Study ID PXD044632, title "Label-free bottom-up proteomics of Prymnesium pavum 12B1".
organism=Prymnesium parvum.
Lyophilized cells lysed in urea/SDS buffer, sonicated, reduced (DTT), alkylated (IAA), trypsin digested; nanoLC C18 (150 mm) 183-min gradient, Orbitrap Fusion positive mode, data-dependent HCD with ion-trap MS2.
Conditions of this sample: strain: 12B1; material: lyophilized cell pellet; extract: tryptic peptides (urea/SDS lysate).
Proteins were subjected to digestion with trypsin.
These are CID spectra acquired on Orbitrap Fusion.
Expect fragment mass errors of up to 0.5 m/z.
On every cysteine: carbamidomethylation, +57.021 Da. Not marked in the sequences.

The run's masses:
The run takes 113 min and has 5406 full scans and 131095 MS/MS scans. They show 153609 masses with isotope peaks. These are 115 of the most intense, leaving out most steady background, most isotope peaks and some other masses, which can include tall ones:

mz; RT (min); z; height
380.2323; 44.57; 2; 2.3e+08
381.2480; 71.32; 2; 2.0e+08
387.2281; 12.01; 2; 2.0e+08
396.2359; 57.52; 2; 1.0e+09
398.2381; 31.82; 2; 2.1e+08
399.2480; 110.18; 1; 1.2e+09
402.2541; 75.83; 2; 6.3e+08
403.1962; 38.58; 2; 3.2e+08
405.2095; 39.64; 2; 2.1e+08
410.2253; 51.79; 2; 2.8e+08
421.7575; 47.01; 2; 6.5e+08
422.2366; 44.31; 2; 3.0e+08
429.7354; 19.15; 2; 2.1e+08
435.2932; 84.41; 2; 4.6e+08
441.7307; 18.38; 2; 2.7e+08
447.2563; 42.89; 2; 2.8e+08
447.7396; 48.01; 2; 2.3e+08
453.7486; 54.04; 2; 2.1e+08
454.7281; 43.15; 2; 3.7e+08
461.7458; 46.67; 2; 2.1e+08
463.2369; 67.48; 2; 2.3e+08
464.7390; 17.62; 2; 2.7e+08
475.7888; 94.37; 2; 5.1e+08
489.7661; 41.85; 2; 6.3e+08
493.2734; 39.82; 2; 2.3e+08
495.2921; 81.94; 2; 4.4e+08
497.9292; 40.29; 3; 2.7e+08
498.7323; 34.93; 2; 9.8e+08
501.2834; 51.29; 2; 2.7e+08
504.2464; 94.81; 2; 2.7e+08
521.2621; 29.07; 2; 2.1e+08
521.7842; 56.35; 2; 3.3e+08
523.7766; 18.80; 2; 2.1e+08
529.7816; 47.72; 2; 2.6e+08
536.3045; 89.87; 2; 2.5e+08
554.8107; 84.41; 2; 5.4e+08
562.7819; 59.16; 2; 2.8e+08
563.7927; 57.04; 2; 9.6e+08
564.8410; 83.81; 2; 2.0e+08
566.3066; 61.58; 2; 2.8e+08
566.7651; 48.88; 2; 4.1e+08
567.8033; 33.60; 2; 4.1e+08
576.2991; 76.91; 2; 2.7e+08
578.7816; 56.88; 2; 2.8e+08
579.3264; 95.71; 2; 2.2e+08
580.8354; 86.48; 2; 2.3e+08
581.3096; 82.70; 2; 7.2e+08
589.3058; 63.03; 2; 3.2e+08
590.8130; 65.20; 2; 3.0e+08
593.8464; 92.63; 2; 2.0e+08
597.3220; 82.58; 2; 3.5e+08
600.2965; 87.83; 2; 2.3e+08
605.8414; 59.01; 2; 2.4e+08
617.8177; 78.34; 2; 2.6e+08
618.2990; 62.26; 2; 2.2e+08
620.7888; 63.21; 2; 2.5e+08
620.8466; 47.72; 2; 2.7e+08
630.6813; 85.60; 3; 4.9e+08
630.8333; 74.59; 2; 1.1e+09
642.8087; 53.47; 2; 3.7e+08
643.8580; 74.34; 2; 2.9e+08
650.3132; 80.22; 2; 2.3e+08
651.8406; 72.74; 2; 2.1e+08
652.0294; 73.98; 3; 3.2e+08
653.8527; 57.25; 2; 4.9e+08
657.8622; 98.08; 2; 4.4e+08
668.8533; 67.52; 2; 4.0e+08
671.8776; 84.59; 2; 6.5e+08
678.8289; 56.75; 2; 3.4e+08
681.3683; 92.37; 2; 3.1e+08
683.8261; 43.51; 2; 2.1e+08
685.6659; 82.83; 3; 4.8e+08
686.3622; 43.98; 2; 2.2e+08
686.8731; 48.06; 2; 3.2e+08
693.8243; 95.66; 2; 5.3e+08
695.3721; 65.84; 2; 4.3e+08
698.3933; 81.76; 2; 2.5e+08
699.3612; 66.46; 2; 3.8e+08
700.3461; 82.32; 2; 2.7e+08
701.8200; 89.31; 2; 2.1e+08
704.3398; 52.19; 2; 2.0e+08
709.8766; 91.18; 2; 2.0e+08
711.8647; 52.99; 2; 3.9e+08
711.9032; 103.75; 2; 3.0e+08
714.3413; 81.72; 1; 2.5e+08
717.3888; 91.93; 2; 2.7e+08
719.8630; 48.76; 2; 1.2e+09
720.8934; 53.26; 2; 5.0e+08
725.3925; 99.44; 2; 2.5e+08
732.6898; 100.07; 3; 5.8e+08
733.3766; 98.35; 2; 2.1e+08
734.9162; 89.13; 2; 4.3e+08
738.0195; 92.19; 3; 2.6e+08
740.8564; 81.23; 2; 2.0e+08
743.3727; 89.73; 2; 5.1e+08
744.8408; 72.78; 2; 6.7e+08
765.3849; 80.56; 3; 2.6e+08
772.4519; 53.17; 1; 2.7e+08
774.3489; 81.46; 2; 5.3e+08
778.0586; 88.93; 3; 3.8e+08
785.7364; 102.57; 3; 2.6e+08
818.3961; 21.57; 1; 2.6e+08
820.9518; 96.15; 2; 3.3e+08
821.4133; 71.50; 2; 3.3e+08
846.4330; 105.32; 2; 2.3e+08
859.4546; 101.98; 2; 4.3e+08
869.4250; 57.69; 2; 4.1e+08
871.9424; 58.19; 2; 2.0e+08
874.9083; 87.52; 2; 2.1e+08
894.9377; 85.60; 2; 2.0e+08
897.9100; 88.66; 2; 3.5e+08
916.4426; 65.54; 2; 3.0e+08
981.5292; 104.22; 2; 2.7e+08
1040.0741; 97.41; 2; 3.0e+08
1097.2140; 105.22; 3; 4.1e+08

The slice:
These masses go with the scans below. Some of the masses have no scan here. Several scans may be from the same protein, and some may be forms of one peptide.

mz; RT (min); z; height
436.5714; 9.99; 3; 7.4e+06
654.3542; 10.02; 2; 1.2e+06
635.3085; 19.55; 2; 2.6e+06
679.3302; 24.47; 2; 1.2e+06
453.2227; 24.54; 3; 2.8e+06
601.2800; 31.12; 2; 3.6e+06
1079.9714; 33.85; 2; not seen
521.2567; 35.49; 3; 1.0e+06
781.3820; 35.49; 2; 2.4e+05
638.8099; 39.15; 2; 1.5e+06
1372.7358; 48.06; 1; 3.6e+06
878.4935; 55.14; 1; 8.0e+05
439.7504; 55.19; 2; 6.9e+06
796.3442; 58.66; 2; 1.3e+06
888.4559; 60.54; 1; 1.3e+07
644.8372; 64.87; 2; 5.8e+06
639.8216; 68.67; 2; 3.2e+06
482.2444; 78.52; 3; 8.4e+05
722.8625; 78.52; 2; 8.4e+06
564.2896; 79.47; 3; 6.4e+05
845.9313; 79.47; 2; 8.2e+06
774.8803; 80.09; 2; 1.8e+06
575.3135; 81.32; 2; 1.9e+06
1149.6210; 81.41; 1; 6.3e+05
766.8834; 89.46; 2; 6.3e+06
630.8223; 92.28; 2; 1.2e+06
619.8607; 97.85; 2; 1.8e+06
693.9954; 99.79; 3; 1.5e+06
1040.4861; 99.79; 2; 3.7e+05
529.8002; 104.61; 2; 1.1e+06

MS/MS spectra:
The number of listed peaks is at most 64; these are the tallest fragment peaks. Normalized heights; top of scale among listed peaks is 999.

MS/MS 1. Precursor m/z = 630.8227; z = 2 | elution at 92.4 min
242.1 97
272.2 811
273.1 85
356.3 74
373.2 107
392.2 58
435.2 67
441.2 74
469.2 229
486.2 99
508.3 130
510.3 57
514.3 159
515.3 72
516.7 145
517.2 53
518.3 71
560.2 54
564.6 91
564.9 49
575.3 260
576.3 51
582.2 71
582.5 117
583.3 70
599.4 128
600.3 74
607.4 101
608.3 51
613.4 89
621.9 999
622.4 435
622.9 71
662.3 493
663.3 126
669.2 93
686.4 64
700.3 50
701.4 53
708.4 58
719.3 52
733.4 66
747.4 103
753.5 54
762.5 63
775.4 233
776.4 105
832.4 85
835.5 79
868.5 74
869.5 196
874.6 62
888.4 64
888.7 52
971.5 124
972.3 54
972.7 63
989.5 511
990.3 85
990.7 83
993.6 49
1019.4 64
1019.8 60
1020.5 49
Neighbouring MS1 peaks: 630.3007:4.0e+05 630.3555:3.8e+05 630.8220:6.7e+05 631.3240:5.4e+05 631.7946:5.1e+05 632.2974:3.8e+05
Peak annotations: 242.1 b2; 272.2 y2; 356.3 b3-17; 373.2 b3; 469.2 b4-17; 486.2 b4; 510.3 y9^2; 518.3 y4; 575.3 y5; 576.3 y5 iso1; 599.4 b5; 621.9 precursor-18^2; 662.3 y6; 663.3 y6 iso1; 686.4 b6; 775.4 y7; 776.4 y7 iso1; 874.6 b8; 888.4 y8; 971.5 b9-18; 972.3 b9-18 iso1; 989.5 b9; 990.3 b9 iso1; 1019.4 y9
Candidates, best first:
1. QLMLLSGMDPR (prob. 0.99)
Source protein: ABC transporter domain-containing protein (AB1Y20_007503, A0AB34IXV1)

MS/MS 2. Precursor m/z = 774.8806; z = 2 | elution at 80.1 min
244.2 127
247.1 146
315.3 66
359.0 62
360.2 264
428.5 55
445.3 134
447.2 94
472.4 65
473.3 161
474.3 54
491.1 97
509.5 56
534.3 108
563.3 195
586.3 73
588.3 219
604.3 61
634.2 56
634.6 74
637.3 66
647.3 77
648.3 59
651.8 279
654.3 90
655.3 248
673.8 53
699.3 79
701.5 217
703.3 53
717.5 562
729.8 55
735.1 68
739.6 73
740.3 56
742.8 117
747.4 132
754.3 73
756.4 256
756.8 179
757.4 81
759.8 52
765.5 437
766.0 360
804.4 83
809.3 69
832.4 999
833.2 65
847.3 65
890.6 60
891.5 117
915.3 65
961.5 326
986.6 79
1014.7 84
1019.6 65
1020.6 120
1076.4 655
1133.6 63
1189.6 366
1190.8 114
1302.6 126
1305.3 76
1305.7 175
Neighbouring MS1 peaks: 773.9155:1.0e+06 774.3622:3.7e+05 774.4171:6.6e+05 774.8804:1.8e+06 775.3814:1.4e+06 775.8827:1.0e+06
Peak annotations: 244.2 y2; 247.1 b2; 360.2 b3; 445.3 a4; 473.3 b4; 474.3 b4 iso1; 563.3 y5; 586.3 y11-18^2; 588.3 b5; 634.2 y6; 651.8 y12^2; 699.3 b6-18; 701.5 y13^2; 717.5 b6; 765.5 precursor-18^2; 832.4 y8; 833.2 y8 iso1; 915.3 b8; 961.5 y9; 986.6 b9; 1076.4 y10; 1189.6 y11; 1302.6 y12; 1305.7 b12
Candidates, best first:
1. FVLLDEPTAGM(+15.99)DPK (prob. 0.99)
Source protein: ABC transporter domain-containing protein (AB1Y20_007503, A0AB34IXV1)

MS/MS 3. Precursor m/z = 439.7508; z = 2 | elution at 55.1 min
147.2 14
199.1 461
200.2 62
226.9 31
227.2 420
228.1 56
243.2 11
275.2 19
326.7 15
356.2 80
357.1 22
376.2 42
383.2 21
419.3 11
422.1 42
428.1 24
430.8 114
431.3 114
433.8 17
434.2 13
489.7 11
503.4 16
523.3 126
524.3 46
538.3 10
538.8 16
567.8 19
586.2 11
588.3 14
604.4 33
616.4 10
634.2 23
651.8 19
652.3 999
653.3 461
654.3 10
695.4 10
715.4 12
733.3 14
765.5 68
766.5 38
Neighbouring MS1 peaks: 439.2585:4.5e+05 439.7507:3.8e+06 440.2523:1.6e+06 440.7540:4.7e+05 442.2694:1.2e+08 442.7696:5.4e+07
Peak annotations: 199.1 a2; 227.2 b2; 356.2 b3; 357.1 b3 iso1; 376.2 y3; 383.2 y6^2; 430.8 precursor-18^2; 523.3 y4; 524.3 y4 iso1; 604.4 b5; 634.2 y5-18; 652.3 y5; 653.3 y5 iso1; 765.5 y6; 766.5 y6 iso1
Candidates, best first:
1. LLEFTQK (prob. 0.99)
Source protein: ABC transporter domain-containing protein (AB1Y20_007503, A0AB34IXV1)

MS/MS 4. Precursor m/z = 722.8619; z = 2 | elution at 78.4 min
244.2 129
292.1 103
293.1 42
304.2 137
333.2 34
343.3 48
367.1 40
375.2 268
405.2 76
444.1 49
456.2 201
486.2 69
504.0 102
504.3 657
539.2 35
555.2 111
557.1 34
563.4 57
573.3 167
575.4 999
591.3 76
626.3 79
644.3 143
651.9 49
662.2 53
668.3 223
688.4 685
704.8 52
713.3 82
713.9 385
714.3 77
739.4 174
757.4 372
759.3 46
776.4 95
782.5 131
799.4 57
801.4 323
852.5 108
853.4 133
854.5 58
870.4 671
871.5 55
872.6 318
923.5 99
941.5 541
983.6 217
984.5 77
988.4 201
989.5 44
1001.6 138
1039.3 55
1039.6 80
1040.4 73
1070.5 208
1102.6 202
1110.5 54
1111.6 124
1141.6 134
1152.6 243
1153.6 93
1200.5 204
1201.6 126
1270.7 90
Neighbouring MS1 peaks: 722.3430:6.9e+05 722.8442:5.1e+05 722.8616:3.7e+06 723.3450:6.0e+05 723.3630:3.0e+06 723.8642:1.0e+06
Peak annotations: 304.2 y2; 343.3 b4; 375.2 y3; 444.1 b5; 486.2 y4-18; 504.3 y4; 555.2 b6-18; 573.3 b6; 575.4 y5; 626.3 b7-18; 644.3 b7; 651.9 y12^2; 688.4 y6; 713.9 precursor-18^2; 739.4 b8-18; 757.4 b8; 801.4 y7; 852.5 b9-18; 870.4 b9; 871.5 b9 iso1; 872.6 y8; 923.5 b10-18; 941.5 b10; 983.6 y9-18; 1001.6 y9; 1070.5 b11; 1102.6 y10; 1141.6 b12; 1270.7 b13
Candidates, best first:
1. AAAETEALLAEAER (prob. 0.99)
Source protein: ABC transporter domain-containing protein (AB1Y20_007503, A0AB34IXV1)

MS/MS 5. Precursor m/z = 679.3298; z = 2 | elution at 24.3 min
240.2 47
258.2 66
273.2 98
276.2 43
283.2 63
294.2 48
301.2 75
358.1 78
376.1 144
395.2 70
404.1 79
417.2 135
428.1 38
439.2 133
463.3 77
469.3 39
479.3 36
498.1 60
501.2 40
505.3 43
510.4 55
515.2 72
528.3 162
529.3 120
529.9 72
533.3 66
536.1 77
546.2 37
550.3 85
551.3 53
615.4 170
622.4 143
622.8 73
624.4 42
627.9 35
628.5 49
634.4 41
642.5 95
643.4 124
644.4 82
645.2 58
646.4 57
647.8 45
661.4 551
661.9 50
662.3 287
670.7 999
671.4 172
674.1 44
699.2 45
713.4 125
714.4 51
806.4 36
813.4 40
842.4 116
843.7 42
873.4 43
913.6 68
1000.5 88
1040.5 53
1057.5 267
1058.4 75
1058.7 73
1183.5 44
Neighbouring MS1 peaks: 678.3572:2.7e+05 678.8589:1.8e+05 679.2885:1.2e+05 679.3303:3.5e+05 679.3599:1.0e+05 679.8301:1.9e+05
Peak annotations: 273.2 a2; 283.2 b2-18; 301.2 b2; 358.1 b3; 417.2 a4; 428.1 b4-17; 498.1 b5-18; 528.3 y4; 622.4 y11^2; 624.4 y5-18; 642.5 y5; 645.2 b6; 670.7 precursor-18^2; 699.2 b7-17; 713.4 y6; 714.4 y6 iso1; 813.4 b8-17; 842.4 y7; 913.6 y8; 1000.5 y9; 1040.5 y10-17; 1057.5 y10; 1058.4 y10 iso1; 1183.5 b11
Candidates, best first:
1. NWGSAEANPQKR (prob. 0.99)
Source protein: YABBY protein C-terminal domain-containing protein (AB1Y20_002657, A0AB34J975)

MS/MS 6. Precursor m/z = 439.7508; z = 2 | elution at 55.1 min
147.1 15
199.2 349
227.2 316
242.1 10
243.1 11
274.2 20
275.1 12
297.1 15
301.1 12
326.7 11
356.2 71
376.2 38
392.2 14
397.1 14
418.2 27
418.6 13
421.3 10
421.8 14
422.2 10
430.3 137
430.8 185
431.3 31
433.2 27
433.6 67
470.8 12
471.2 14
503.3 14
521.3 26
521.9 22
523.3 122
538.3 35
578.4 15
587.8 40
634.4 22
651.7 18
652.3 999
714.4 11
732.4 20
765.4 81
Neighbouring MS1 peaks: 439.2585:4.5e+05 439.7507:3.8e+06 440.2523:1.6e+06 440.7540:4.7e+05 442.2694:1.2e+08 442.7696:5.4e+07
Same precursor as scan 3 and at about the same time. The peaks in common include that scan's b2, b3, y3, y4, y5 and y6.
Peak annotations: 147.1 y1; 199.2 a2; 227.2 b2; 356.2 b3; 376.2 y3; 430.8 precursor-18^2; 503.3 b4; 523.3 y4; 634.4 y5-18; 652.3 y5; 732.4 b6; 765.4 y6
Candidates, best first:
1. LLEFTQK (prob. 0.99)
Source protein: ABC transporter domain-containing protein (AB1Y20_007503, A0AB34IXV1)

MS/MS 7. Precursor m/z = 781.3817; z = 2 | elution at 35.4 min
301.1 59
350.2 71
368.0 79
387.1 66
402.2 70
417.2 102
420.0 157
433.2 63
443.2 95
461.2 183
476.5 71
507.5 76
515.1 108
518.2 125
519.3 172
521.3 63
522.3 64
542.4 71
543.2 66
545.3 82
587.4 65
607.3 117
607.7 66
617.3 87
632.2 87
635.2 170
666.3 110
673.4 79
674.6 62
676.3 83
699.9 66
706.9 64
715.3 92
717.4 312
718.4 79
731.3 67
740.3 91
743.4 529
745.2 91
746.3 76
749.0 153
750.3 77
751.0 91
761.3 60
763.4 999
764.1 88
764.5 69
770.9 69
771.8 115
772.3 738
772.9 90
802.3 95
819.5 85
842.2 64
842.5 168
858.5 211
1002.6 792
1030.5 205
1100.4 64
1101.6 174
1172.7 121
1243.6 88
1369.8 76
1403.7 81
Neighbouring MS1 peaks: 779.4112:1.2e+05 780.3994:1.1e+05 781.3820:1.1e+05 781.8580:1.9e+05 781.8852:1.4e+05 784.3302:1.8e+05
Peak annotations: 301.1 b3-18; 433.2 a5; 443.2 b5-18; 461.2 b5; 545.3 y4; 617.3 b7; 676.3 a8; 743.4 y6-18; 761.3 y6; 772.3 precursor-18^2; 858.5 y7; 1002.6 y9; 1101.6 y10; 1172.7 y11; 1243.6 y12; 1369.8 b14-18; 1403.7 y13
Candidates, best first:
1. GTCAAVGSPSELKER (prob. 0.99)
Source protein: ABC transporter domain-containing protein (AB1Y20_007503, A0AB34IXV1)

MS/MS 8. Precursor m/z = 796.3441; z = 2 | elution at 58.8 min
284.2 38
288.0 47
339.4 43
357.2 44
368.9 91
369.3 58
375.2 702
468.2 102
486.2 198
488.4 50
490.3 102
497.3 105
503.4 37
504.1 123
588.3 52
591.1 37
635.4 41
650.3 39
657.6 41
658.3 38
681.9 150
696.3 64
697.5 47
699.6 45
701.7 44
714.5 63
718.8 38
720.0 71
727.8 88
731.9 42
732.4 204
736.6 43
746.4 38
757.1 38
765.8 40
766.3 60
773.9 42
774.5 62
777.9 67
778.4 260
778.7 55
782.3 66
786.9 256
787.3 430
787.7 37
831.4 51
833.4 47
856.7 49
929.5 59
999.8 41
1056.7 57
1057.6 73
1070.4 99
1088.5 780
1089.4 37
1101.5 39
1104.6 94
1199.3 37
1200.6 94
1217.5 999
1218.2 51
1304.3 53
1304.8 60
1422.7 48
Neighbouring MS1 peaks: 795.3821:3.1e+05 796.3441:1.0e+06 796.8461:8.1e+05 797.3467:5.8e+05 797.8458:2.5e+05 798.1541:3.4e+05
Peak annotations: 288.0 b3; 375.2 y4 or b4; 486.2 b5-18; 488.4 y5; 504.1 b5; 774.5 y8; 787.3 precursor-18^2; 831.4 y9; 1070.4 y11-18; 1088.5 y11; 1089.4 y11 iso1; 1104.6 b11; 1200.6 b12-17 or y12-17; 1217.5 y12
Candidates, best first:
1. STVSEPCGGDNIPSAT (prob. 0.90)
Source protein: ABC transporter domain-containing protein (AB1Y20_007503, A0AB34IXV1)

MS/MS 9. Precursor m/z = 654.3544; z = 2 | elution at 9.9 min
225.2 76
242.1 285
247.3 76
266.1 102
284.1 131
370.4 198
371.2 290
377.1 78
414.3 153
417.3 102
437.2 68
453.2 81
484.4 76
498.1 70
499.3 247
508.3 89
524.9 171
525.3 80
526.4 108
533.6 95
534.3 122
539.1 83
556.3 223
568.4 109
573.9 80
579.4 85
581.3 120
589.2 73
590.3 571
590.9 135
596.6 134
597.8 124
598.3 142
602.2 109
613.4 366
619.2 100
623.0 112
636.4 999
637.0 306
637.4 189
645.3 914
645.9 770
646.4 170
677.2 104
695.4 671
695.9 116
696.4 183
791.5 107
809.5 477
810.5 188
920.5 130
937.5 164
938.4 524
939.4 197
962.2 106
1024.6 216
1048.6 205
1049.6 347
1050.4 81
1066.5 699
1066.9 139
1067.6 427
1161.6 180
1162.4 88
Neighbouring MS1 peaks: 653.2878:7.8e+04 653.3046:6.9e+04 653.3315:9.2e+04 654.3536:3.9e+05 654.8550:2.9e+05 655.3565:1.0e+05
Peak annotations: 225.2 b2-17; 242.1 b2; 266.1 y2-18; 284.1 y2; 370.4 b3; 371.2 y3; 484.4 y4; 499.3 b4; 581.3 y5-17 or b10^2; 598.3 y5; 613.4 b5; 645.3 precursor-18^2; 695.4 y6; 809.5 y7; 810.5 y7 iso1; 920.5 b8-17; 937.5 b8; 938.4 y8; 939.4 y8 iso1; 1024.6 b9; 1066.5 y9; 1161.6 b10; 1162.4 b10 iso1
Candidates, best first:
1. IKQENPNLSHK (prob. 0.99)
Source protein: YABBY protein C-terminal domain-containing protein (AB1Y20_002657, A0AB34J975)

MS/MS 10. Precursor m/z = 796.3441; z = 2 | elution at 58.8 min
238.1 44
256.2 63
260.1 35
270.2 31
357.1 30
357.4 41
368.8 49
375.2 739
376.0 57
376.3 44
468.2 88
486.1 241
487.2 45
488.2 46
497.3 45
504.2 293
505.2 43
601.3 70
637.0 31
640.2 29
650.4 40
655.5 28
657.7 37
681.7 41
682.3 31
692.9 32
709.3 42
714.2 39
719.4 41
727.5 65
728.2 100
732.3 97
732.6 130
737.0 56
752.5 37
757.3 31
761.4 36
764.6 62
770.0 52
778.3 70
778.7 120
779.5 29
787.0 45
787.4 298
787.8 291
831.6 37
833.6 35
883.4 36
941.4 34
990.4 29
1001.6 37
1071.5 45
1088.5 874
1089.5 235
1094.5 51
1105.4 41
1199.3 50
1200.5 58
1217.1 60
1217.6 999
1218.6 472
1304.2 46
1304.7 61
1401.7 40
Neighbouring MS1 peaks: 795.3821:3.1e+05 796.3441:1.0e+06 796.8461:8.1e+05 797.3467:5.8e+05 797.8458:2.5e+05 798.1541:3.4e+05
The same precursor as scan 8 and at about the same time. Recurring here: that scan's b5, y5, y11 and y12.
Peak annotations: 270.2 b3-18; 375.2 y4 or b4; 486.1 b5-18; 487.2 b5-18 iso1; 488.2 y5; 504.2 b5; 505.2 b5 iso1; 601.3 b6; 757.3 y8-17; 761.4 b7; 787.4 precursor-18^2; 990.4 b10; 1071.5 y11-17; 1088.5 y11; 1089.5 y11 iso1; 1217.6 y12; 1218.6 y12 iso1
Candidates, best first:
1. STVSEPCGGDNIPSAT (prob. 0.99)
Source protein: ABC transporter domain-containing protein (AB1Y20_007503, A0AB34IXV1)

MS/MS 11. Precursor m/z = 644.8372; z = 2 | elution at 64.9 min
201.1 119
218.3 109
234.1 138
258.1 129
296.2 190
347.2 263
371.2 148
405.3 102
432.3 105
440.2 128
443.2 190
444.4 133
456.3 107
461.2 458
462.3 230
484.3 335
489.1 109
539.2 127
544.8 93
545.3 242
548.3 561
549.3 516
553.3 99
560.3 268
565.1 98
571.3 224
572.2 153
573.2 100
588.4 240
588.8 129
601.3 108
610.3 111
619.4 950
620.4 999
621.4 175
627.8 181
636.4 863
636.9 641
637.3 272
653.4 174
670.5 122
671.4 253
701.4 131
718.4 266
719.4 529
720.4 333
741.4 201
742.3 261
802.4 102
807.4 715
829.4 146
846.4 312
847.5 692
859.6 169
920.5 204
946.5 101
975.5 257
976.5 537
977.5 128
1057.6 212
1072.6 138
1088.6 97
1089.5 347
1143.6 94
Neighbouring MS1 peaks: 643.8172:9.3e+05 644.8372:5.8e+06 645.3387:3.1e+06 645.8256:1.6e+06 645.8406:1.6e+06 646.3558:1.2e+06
Peak annotations: 201.1 b2; 218.3 y2; 296.2 b3-18; 347.2 y3; 443.2 b4; 461.2 y5; 544.8 y11^2; 548.3 y6; 553.3 b5-18; 571.3 b5; 588.4 y12^2; 601.3 y7-18; 619.4 y7; 653.4 b6-17; 670.5 b6; 718.4 y8; 741.4 b7; 829.4 y9-17; 846.4 y9; 975.5 y10; 1088.6 y11
Candidates, best first:
1. ISIEQVASGGEAK (prob. 0.99)
Source protein: ABC transporter domain-containing protein (AB1Y20_007503, A0AB34IXV1)

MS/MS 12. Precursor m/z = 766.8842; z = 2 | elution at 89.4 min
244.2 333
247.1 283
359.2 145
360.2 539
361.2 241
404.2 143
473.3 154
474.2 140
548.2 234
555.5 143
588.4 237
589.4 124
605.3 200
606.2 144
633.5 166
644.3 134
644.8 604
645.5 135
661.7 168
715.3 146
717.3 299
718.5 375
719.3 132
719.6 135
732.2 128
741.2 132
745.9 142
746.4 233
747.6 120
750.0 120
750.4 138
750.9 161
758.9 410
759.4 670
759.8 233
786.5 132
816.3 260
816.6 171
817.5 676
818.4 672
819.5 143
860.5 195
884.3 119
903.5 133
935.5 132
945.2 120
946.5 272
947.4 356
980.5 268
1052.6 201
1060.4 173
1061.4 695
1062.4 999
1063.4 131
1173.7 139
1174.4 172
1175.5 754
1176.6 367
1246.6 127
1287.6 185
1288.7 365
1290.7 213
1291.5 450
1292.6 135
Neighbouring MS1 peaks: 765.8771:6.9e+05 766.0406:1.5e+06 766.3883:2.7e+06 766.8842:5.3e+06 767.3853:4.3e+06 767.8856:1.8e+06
Compared with scan 2, this peptide measures about 15.99 Da lighter. Recurring here: scan 2's b2, b3, b4, b5, b6 and y2. Shifted by that mass: scan 2's y8 to 816.3, y10 to 1060.4, y11 to 1173.7.
Peak annotations: 244.2 y2; 247.1 b2; 359.2 y3; 360.2 b3; 473.3 b4; 588.4 b5; 589.4 b5 iso1; 717.3 b6; 816.3 y8; 1060.4 y10; 1173.7 y11; 1174.4 b11
Candidates, best first:
1. FVLLDEPTAGMDPK (prob. 0.90)
Source protein: ABC transporter domain-containing protein (AB1Y20_007503, A0AB34IXV1)

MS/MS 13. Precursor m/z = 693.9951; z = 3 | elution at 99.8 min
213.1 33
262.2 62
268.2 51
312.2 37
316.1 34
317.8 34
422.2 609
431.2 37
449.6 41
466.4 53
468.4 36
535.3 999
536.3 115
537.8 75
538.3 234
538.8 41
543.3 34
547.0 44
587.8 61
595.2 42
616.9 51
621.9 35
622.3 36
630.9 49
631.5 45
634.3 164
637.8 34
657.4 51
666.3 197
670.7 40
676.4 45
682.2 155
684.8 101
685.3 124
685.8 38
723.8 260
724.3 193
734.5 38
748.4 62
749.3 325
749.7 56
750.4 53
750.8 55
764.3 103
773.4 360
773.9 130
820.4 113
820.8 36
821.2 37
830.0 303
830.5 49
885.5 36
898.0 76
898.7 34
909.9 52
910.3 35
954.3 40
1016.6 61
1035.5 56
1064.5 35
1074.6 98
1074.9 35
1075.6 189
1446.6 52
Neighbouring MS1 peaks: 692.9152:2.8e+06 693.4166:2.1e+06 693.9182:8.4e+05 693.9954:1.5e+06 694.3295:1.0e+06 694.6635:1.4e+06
Peak annotations: 262.2 y2; 317.8 y5^2; 422.2 y3; 535.3 y4; 536.3 y4 iso1; 621.9 b11-18^2; 634.3 y5; 657.4 b12-18^2; 666.3 b12^2; 723.8 b13^2; 749.3 y6; 764.3 b14-18^2; 773.4 b14^2; 820.4 y7; 830.0 b15^2; 885.5 b8; 898.0 y15^2; 909.9 b16^2; 1016.6 b9; 1064.5 y9; 1446.6 b13
Candidates, best first:
1. ATLLTTHFMDEADVLCSR (prob. 0.99)
Source protein: ABC transporter domain-containing protein (AB1Y20_007503, A0AB34IXV1)

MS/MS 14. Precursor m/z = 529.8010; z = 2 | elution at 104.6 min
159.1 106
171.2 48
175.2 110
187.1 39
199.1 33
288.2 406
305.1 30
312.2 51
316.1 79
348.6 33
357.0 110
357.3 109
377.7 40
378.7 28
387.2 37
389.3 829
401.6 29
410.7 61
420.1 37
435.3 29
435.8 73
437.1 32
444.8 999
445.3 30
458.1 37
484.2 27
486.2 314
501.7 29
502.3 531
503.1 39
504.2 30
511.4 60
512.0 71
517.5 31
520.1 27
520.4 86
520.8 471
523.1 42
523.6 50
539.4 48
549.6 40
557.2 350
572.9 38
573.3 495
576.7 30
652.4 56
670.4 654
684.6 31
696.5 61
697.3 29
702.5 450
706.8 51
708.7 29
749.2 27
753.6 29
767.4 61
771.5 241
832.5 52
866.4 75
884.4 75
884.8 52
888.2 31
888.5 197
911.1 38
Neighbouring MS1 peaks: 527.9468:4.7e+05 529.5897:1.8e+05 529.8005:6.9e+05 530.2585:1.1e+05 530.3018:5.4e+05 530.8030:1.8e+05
Peak annotations: 159.1 W immonium; 171.2 b2; 175.2 y1; 288.2 y2; 357.3 b3; 389.3 y3; 444.8 y7^2; 486.2 b4; 502.3 y4; 520.8 precursor-18^2; 557.2 b5; 573.3 y5; 652.4 b6-18; 670.4 b6; 702.5 y6; 771.5 b7; 884.4 b8; 888.5 y7
Candidates, best first:
1. GLWEALTLR (prob. 0.99)
Source protein: ABC transporter domain-containing protein (AB1Y20_007503, A0AB34IXV1)

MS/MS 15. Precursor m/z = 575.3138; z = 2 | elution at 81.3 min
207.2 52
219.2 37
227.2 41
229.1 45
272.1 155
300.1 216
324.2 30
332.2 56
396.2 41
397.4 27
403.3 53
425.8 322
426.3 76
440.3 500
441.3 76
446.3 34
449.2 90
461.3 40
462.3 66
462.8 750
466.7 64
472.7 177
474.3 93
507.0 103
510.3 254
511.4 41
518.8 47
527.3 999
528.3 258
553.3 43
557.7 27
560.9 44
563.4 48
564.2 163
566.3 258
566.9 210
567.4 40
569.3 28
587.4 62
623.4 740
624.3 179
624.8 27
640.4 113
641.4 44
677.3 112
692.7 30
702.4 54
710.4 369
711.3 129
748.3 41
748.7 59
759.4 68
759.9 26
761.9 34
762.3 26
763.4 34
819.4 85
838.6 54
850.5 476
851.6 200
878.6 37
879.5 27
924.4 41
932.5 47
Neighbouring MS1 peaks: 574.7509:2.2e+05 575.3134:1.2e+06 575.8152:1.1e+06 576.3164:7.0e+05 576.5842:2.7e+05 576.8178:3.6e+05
Peak annotations: 229.1 b2; 272.1 a3 or y2; 300.1 b3; 425.8 y8^2; 440.3 y4; 441.3 y4 iso1; 461.3 y9^2; 510.3 b5; 511.4 b5 iso1; 518.8 y10^2; 527.3 y5; 528.3 y5 iso1; 566.3 precursor-18^2; 623.4 b6; 624.3 b6 iso1; 640.4 y6; 641.4 y6 iso1; 710.4 b7; 711.3 b7 iso1; 850.5 y8; 851.6 y8 iso1; 878.6 b9
Candidates, best first:
1. (+42.01)-ADAPLLSPAPR (prob. 0.99)
Source protein: Cation efflux protein transmembrane domain-containing protein (AB1Y20_010801, A0AB34IQI1)

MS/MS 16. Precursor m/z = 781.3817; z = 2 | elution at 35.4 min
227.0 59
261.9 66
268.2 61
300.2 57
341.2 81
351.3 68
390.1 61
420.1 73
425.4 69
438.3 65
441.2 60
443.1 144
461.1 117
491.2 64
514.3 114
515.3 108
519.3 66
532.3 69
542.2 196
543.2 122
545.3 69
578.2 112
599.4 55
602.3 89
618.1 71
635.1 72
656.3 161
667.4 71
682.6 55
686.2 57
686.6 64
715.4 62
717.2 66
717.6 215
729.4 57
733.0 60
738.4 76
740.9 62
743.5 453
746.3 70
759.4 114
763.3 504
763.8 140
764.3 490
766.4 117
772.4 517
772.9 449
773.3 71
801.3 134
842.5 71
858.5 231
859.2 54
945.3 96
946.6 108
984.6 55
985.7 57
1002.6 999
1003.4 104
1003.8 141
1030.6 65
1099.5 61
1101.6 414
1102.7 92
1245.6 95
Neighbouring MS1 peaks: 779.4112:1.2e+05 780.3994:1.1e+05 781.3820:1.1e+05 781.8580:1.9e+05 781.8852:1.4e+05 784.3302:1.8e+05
Same precursor as scan 7 and at about the same time. The peaks in common include scan 7's b5, y4, y7, y9 and y10.
Peak annotations: 390.1 b4; 443.1 b5-18; 461.1 b5; 532.3 a6; 542.2 b6-18; 545.3 y4; 599.4 b7-18; 656.3 y5-18; 686.2 b8-18; 772.4 precursor-18^2; 801.3 b9; 858.5 y7; 945.3 y8; 984.6 y9-18; 1002.6 y9; 1003.4 y9 iso1; 1101.6 y10; 1102.7 y10 iso1
Candidates, best first:
1. GTCAAVGSPSELKER (prob. 0.99)
Source protein: ABC transporter domain-containing protein (AB1Y20_007503, A0AB34IXV1)

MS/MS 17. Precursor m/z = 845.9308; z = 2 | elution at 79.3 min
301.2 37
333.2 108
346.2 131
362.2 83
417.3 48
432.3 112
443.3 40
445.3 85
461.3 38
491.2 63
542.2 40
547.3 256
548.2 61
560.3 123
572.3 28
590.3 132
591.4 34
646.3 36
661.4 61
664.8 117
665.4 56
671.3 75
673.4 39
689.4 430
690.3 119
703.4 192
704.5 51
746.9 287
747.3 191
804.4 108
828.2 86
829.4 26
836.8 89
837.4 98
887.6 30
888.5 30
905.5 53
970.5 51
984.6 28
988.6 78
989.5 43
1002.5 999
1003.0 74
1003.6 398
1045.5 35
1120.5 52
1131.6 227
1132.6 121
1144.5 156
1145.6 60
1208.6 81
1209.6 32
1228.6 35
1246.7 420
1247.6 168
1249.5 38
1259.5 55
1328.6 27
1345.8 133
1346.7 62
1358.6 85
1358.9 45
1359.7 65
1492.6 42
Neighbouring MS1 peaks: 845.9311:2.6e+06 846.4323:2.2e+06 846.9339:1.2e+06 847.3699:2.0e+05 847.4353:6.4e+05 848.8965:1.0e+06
Peak annotations: 333.2 y3; 346.2 b3; 417.3 a4; 432.3 y4; 445.3 b4; 542.2 b5-18; 547.3 y5; 548.2 y5 iso1; 560.3 b5; 646.3 y6; 661.4 a6; 671.3 b6-18; 673.4 y13^2; 689.4 b6; 690.3 b6 iso1; 703.4 y7; 704.5 y7 iso1; 746.9 y14^2; 804.4 y8; 836.8 precursor-18^2; 888.5 y9-17; 905.5 y9; 970.5 b9-18; 984.6 y10-18; 988.6 b9; 989.5 b9 iso1; 1002.5 y10; 1045.5 b10; 1131.6 y11; 1132.6 y11 iso1; 1144.5 b11; 1145.6 b11 iso1; 1228.6 y12-18; 1246.7 y12; 1247.6 y12 iso1; 1259.5 b12; 1328.6 y13-17; 1345.8 y13; 1346.7 y13 iso1; 1492.6 y14
Candidates, best first:
1. VVFVDEPTTGVDVGTR (prob. 0.99)
Source protein: ABC transporter domain-containing protein (AB1Y20_007503, A0AB34IXV1)

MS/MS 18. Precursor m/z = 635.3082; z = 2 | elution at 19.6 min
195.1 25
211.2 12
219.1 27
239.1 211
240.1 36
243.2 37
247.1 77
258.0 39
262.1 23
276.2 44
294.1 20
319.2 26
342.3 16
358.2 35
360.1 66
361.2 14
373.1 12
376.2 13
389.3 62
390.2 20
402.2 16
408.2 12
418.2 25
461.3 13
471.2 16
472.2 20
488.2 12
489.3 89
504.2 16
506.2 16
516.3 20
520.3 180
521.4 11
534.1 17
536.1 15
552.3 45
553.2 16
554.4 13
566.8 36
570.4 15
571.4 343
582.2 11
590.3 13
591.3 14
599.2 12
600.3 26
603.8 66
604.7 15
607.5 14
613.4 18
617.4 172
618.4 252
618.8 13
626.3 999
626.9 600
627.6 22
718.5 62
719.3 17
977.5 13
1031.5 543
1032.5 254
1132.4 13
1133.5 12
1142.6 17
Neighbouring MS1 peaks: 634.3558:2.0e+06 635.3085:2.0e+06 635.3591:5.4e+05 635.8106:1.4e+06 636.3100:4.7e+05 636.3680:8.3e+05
Peak annotations: 239.1 b2; 319.2 b3-17; 360.1 y3; 361.2 y3 iso1; 516.3 y10^2; 552.3 b5; 553.2 b5 iso1; 566.8 y11^2; 600.3 y6-17; 617.4 y6; 626.3 precursor-18^2; 718.5 y7; 719.3 y7 iso1; 1031.5 y10; 1032.5 y10 iso1
Candidates, best first:
1. HTPTDTLSGGQR (prob. 0.75)
Source protein: ABC transporter domain-containing protein (AB1Y20_007503, A0AB34IXV1), if the peptide is right

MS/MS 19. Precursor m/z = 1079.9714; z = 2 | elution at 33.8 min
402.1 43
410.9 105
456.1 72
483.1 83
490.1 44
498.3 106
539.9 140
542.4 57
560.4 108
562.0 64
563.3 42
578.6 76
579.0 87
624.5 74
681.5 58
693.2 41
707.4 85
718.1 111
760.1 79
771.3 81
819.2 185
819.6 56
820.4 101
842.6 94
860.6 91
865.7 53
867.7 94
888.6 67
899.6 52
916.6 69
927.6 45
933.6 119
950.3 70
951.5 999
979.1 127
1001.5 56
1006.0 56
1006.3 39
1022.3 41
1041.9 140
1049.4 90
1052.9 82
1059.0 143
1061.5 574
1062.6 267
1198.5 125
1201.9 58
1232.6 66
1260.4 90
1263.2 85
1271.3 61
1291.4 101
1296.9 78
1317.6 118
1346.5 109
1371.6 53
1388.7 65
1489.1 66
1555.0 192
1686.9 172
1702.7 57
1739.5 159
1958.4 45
Peak annotations: 402.1 y4; 771.3 b10; 842.6 b11; 888.6 y10; 899.6 b12; 916.6 y21^2; 1260.4 y14; 1317.6 y15; 1388.7 y16; 1686.9 b21; 1702.7 y20
Candidates, best first:
1. AAAGGEGEGAAGGEADGASAEAPASK (prob. 0.90)
Source protein: Mediator of RNA polymerase II transcription subunit 4 (MED4, A0AB34IQJ8)

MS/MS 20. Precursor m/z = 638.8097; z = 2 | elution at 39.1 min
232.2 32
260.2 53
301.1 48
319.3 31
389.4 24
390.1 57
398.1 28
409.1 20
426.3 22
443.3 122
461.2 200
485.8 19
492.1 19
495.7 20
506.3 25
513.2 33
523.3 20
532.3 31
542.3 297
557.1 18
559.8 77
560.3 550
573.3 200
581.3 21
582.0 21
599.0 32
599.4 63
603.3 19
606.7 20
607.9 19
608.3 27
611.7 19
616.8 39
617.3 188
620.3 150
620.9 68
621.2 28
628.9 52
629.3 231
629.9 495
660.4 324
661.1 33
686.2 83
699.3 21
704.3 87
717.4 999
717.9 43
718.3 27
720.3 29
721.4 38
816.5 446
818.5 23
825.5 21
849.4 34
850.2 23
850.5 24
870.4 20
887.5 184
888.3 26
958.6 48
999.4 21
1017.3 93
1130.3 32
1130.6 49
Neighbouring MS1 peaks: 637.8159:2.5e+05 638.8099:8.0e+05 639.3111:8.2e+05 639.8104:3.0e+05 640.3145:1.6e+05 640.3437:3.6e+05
Compared with scan 7, this peptide measures about 285.14 Da lighter. Shared peaks include scan 7's b5 and b7. Moved by the same mass: scan 7's y4 to 260.2 (y2 here), y7 to 573.3 (y5 here), y9 to 717.4 (y7 here), y10 to 816.5 (y8 here), y11 to 887.5 (y9 here).
Peak annotations: 260.2 y2; 301.1 b3-18; 389.4 y3; 390.1 b4; 443.3 b5-18; 461.2 b5; 532.3 a6; 542.3 b6-18; 559.8 y11^2; 560.3 b6; 573.3 y5; 599.4 b7-18; 617.3 b7; 629.9 precursor-18^2; 660.4 y6; 686.2 b8-18; 699.3 y7-18; 704.3 b8; 717.4 y7; 816.5 y8; 887.5 y9; 958.6 y10; 999.4 b11-18; 1017.3 b11; 1130.6 b12
Candidates, best first:
1. GTCAAVGSPSELK (prob. 0.99)
Source protein: ABC transporter domain-containing protein (AB1Y20_007503, A0AB34IXV1)

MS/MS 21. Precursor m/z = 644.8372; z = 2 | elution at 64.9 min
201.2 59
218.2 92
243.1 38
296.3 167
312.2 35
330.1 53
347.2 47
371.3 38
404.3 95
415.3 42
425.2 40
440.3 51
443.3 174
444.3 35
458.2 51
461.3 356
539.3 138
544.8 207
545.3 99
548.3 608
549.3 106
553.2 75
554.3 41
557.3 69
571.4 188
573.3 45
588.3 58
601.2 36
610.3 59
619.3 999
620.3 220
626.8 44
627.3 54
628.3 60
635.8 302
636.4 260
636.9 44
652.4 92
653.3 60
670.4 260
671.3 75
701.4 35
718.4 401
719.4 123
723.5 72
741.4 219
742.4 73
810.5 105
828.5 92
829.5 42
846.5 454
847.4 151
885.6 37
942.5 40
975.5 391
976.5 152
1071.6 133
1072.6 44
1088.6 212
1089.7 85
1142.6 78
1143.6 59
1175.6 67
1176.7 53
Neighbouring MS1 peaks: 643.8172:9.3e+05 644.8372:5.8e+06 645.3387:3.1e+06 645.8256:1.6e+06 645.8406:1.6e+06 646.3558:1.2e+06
The same precursor as scan 11 and at about the same time. Recurring here: scan 11's y6, y7, y8, y9, y10, y11, y11^2 and y12^2.
Peak annotations: 218.2 y2; 296.3 b3-18; 330.1 y3-17; 347.2 y3; 404.3 y4; 415.3 a4; 425.2 b4-18; 443.3 b4; 461.3 y5; 544.8 y11^2; 548.3 y6; 549.3 y6 iso1; 553.2 b5-18; 571.4 b5; 588.3 y12^2; 601.2 y7-18; 619.3 y7; 620.3 y7 iso1; 635.8 precursor-18^2; 652.4 b6-18; 670.4 b6; 671.3 b6 iso1; 701.4 y8-17; 718.4 y8; 719.4 y8 iso1; 723.5 b7-18; 741.4 b7; 742.4 b7 iso1; 810.5 b8-18; 828.5 b8; 846.5 y9; 847.4 y9 iso1; 885.6 b9; 942.5 b10; 975.5 y10; 976.5 y10 iso1; 1071.6 b11; 1072.6 b11 iso1; 1088.6 y11; 1089.7 y11 iso1; 1142.6 b12; 1143.6 b12 iso1; 1175.6 y12; 1176.7 y12 iso1
Candidates, best first:
1. ISIEQVASGGEAK (prob. 0.99)
Source protein: ABC transporter domain-containing protein (AB1Y20_007503, A0AB34IXV1)

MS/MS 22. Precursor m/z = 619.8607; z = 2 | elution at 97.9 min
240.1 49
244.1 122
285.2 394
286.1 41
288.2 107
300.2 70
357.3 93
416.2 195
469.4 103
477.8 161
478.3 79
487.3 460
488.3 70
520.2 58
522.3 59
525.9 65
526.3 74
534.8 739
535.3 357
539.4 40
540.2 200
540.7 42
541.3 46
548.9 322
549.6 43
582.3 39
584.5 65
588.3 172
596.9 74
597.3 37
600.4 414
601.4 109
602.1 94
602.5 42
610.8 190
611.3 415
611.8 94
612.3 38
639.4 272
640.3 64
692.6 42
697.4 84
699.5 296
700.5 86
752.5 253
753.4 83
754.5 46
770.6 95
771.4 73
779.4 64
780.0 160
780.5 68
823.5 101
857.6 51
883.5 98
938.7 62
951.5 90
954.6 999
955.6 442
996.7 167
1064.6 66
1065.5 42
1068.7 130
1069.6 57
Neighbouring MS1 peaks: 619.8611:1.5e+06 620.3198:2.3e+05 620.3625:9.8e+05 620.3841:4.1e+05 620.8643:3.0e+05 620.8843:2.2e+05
Peak annotations: 285.2 b3; 288.2 y2; 416.2 y3; 469.4 b5 or y4-18; 477.8 y9^2; 487.3 y4; 488.3 y4 iso1; 522.3 b6-18; 534.8 y10^2; 540.2 b6; 600.4 y5; 601.4 y5 iso1; 610.8 precursor-18^2; 639.4 b7; 640.3 b7 iso1; 699.5 y6; 700.5 y6 iso1; 752.5 b8; 753.4 b8 iso1; 770.6 y7; 823.5 b9; 857.6 y8; 951.5 b10; 954.6 y9; 955.6 y9 iso1; 1064.6 b11; 1065.5 b11 iso1; 1068.7 y10; 1069.6 y10 iso1
Candidates, best first:
1. GINPSAVLAQLR (prob. 0.99)
Source protein: Cation efflux protein transmembrane domain-containing protein (AB1Y20_010801, A0AB34IQI1)

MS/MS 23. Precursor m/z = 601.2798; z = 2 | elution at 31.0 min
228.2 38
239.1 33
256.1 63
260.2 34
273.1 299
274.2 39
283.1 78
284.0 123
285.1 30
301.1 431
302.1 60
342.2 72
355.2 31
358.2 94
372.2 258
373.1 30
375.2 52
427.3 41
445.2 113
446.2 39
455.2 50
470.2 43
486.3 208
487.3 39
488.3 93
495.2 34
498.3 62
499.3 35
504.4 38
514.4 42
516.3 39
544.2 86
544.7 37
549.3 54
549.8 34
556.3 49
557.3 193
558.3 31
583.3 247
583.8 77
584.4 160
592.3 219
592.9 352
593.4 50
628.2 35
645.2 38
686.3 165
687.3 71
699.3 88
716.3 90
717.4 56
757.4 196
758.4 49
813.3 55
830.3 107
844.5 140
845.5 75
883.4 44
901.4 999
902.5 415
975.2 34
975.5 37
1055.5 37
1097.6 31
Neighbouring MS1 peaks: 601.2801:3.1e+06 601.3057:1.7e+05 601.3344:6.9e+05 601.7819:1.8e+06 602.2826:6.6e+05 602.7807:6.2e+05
Against scan 5, the neutral mass is about 156.10 Da lighter. The peaks in common include scan 5's b2, b3 and b6. Moved by the same mass: scan 5's y4 to 372.2 (y3 here), y5 to 486.3 (y4 here), y6 to 557.3 (y5 here), y7 to 686.3 (y6 here), y8 to 757.4 (y7 here).
Peak annotations: 273.1 a2; 283.1 b2-18; 284.0 b2-17; 301.1 b2; 355.2 y3-17; 358.2 b3; 372.2 y3; 373.1 y3 iso1; 427.3 b4-18; 445.2 b4; 446.2 b4 iso1; 486.3 y4; 487.3 y4 iso1; 488.3 a5; 498.3 b5-18; 516.3 b5; 544.2 y10^2; 557.3 y5; 558.3 y5 iso1; 592.3 precursor-18^2; 628.2 b6-17; 645.2 b6; 686.3 y6; 687.3 y6 iso1; 699.3 b7-17; 716.3 b7; 757.4 y7; 758.4 y7 iso1; 813.3 b8-17; 830.3 b8; 844.5 y8; 845.5 y8 iso1; 883.4 y9-18; 901.4 y9; 902.5 y9 iso1; 1055.5 b10
Candidates, best first:
1. NWGSAEANPQK (prob. 0.99)
Source protein: YABBY protein C-terminal domain-containing protein (AB1Y20_002657, A0AB34J975)

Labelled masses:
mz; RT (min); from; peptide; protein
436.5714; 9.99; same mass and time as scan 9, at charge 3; IKQENPNLSHK; YABBY protein C-terminal domain-containing protein (A0AB34J975)
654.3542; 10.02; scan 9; IKQENPNLSHK; YABBY protein C-terminal domain-containing protein (A0AB34J975)
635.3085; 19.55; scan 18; HTPTDTLSGGQR (uncertain); ABC transporter domain-containing protein (A0AB34IXV1), if the peptide is right
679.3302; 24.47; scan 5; NWGSAEANPQKR; YABBY protein C-terminal domain-containing protein (A0AB34J975)
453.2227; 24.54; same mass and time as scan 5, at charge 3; NWGSAEANPQKR; YABBY protein C-terminal domain-containing protein (A0AB34J975)
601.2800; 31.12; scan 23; NWGSAEANPQK; YABBY protein C-terminal domain-containing protein (A0AB34J975)
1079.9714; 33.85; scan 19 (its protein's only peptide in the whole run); AAAGGEGEGAAGGEADGASAEAPASK; MED4 (rests on one peptide)
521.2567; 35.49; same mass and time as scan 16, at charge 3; GTCAAVGSPSELKER; ABC transporter domain-containing protein (A0AB34IXV1)
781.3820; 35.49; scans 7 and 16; GTCAAVGSPSELKER; ABC transporter domain-containing protein (A0AB34IXV1)
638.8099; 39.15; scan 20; GTCAAVGSPSELK; ABC transporter domain-containing protein (A0AB34IXV1)
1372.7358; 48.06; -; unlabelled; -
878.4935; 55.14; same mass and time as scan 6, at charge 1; LLEFTQK; ABC transporter domain-containing protein (A0AB34IXV1)
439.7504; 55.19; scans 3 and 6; LLEFTQK; ABC transporter domain-containing protein (A0AB34IXV1)
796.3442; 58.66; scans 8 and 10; STVSEPCGGDNIPSAT; ABC transporter domain-containing protein (A0AB34IXV1)
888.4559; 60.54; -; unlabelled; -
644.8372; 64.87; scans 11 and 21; ISIEQVASGGEAK; ABC transporter domain-containing protein (A0AB34IXV1)
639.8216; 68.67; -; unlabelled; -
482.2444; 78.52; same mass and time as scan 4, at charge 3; AAAETEALLAEAER; ABC transporter domain-containing protein (A0AB34IXV1)
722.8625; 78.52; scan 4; AAAETEALLAEAER; ABC transporter domain-containing protein (A0AB34IXV1)
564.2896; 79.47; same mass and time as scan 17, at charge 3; VVFVDEPTTGVDVGTR; ABC transporter domain-containing protein (A0AB34IXV1)
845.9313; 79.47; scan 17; VVFVDEPTTGVDVGTR; ABC transporter domain-containing protein (A0AB34IXV1)
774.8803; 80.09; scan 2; FVLLDEPTAGM(+15.99)DPK; ABC transporter domain-containing protein (A0AB34IXV1)
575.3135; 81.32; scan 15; (+42.01)-ADAPLLSPAPR; Cation efflux protein transmembrane domain-containing protein (A0AB34IQI1)
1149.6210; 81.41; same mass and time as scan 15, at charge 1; (+42.01)-ADAPLLSPAPR; Cation efflux protein transmembrane domain-containing protein (A0AB34IQI1)
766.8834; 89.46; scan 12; FVLLDEPTAGMDPK; ABC transporter domain-containing protein (A0AB34IXV1)
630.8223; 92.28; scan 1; QLMLLSGMDPR; ABC transporter domain-containing protein (A0AB34IXV1)
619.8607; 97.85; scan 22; GINPSAVLAQLR; Cation efflux protein transmembrane domain-containing protein (A0AB34IQI1)
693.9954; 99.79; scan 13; ATLLTTHFMDEADVLCSR; ABC transporter domain-containing protein (A0AB34IXV1)
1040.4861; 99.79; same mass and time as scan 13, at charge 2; ATLLTTHFMDEADVLCSR; ABC transporter domain-containing protein (A0AB34IXV1)
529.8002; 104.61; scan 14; GLWEALTLR; ABC transporter domain-containing protein (A0AB34IXV1)

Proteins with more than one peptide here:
- Scans 1, 2, 3, 4, 6, 7, 8, 10, 11, 12, 13, 14, 16, 17, 20 and 21: 11 peptides of ABC transporter domain-containing protein (AB1Y20_007503, A0AB34IXV1). These scans cover residues 641-654, 671-688, 695-709, 734-740, 1073-1083, 1207-1219, 1419-1427, 1489-1504, 1568-1581 and 1669-1684 of its 1684 residues. Scan 18 may belong here too.
- Scans 5, 9 and 23: 3 peptides of YABBY protein C-terminal domain-containing protein (AB1Y20_002657, A0AB34J975). These scans cover residues 280-290 and 299-310 of its 379 residues.
- Scans 15 and 22: 2 peptides of Cation efflux protein transmembrane domain-containing protein (AB1Y20_010801, A0AB34IQI1). These scans cover residues 2-12 and 426-437 of its 513 residues.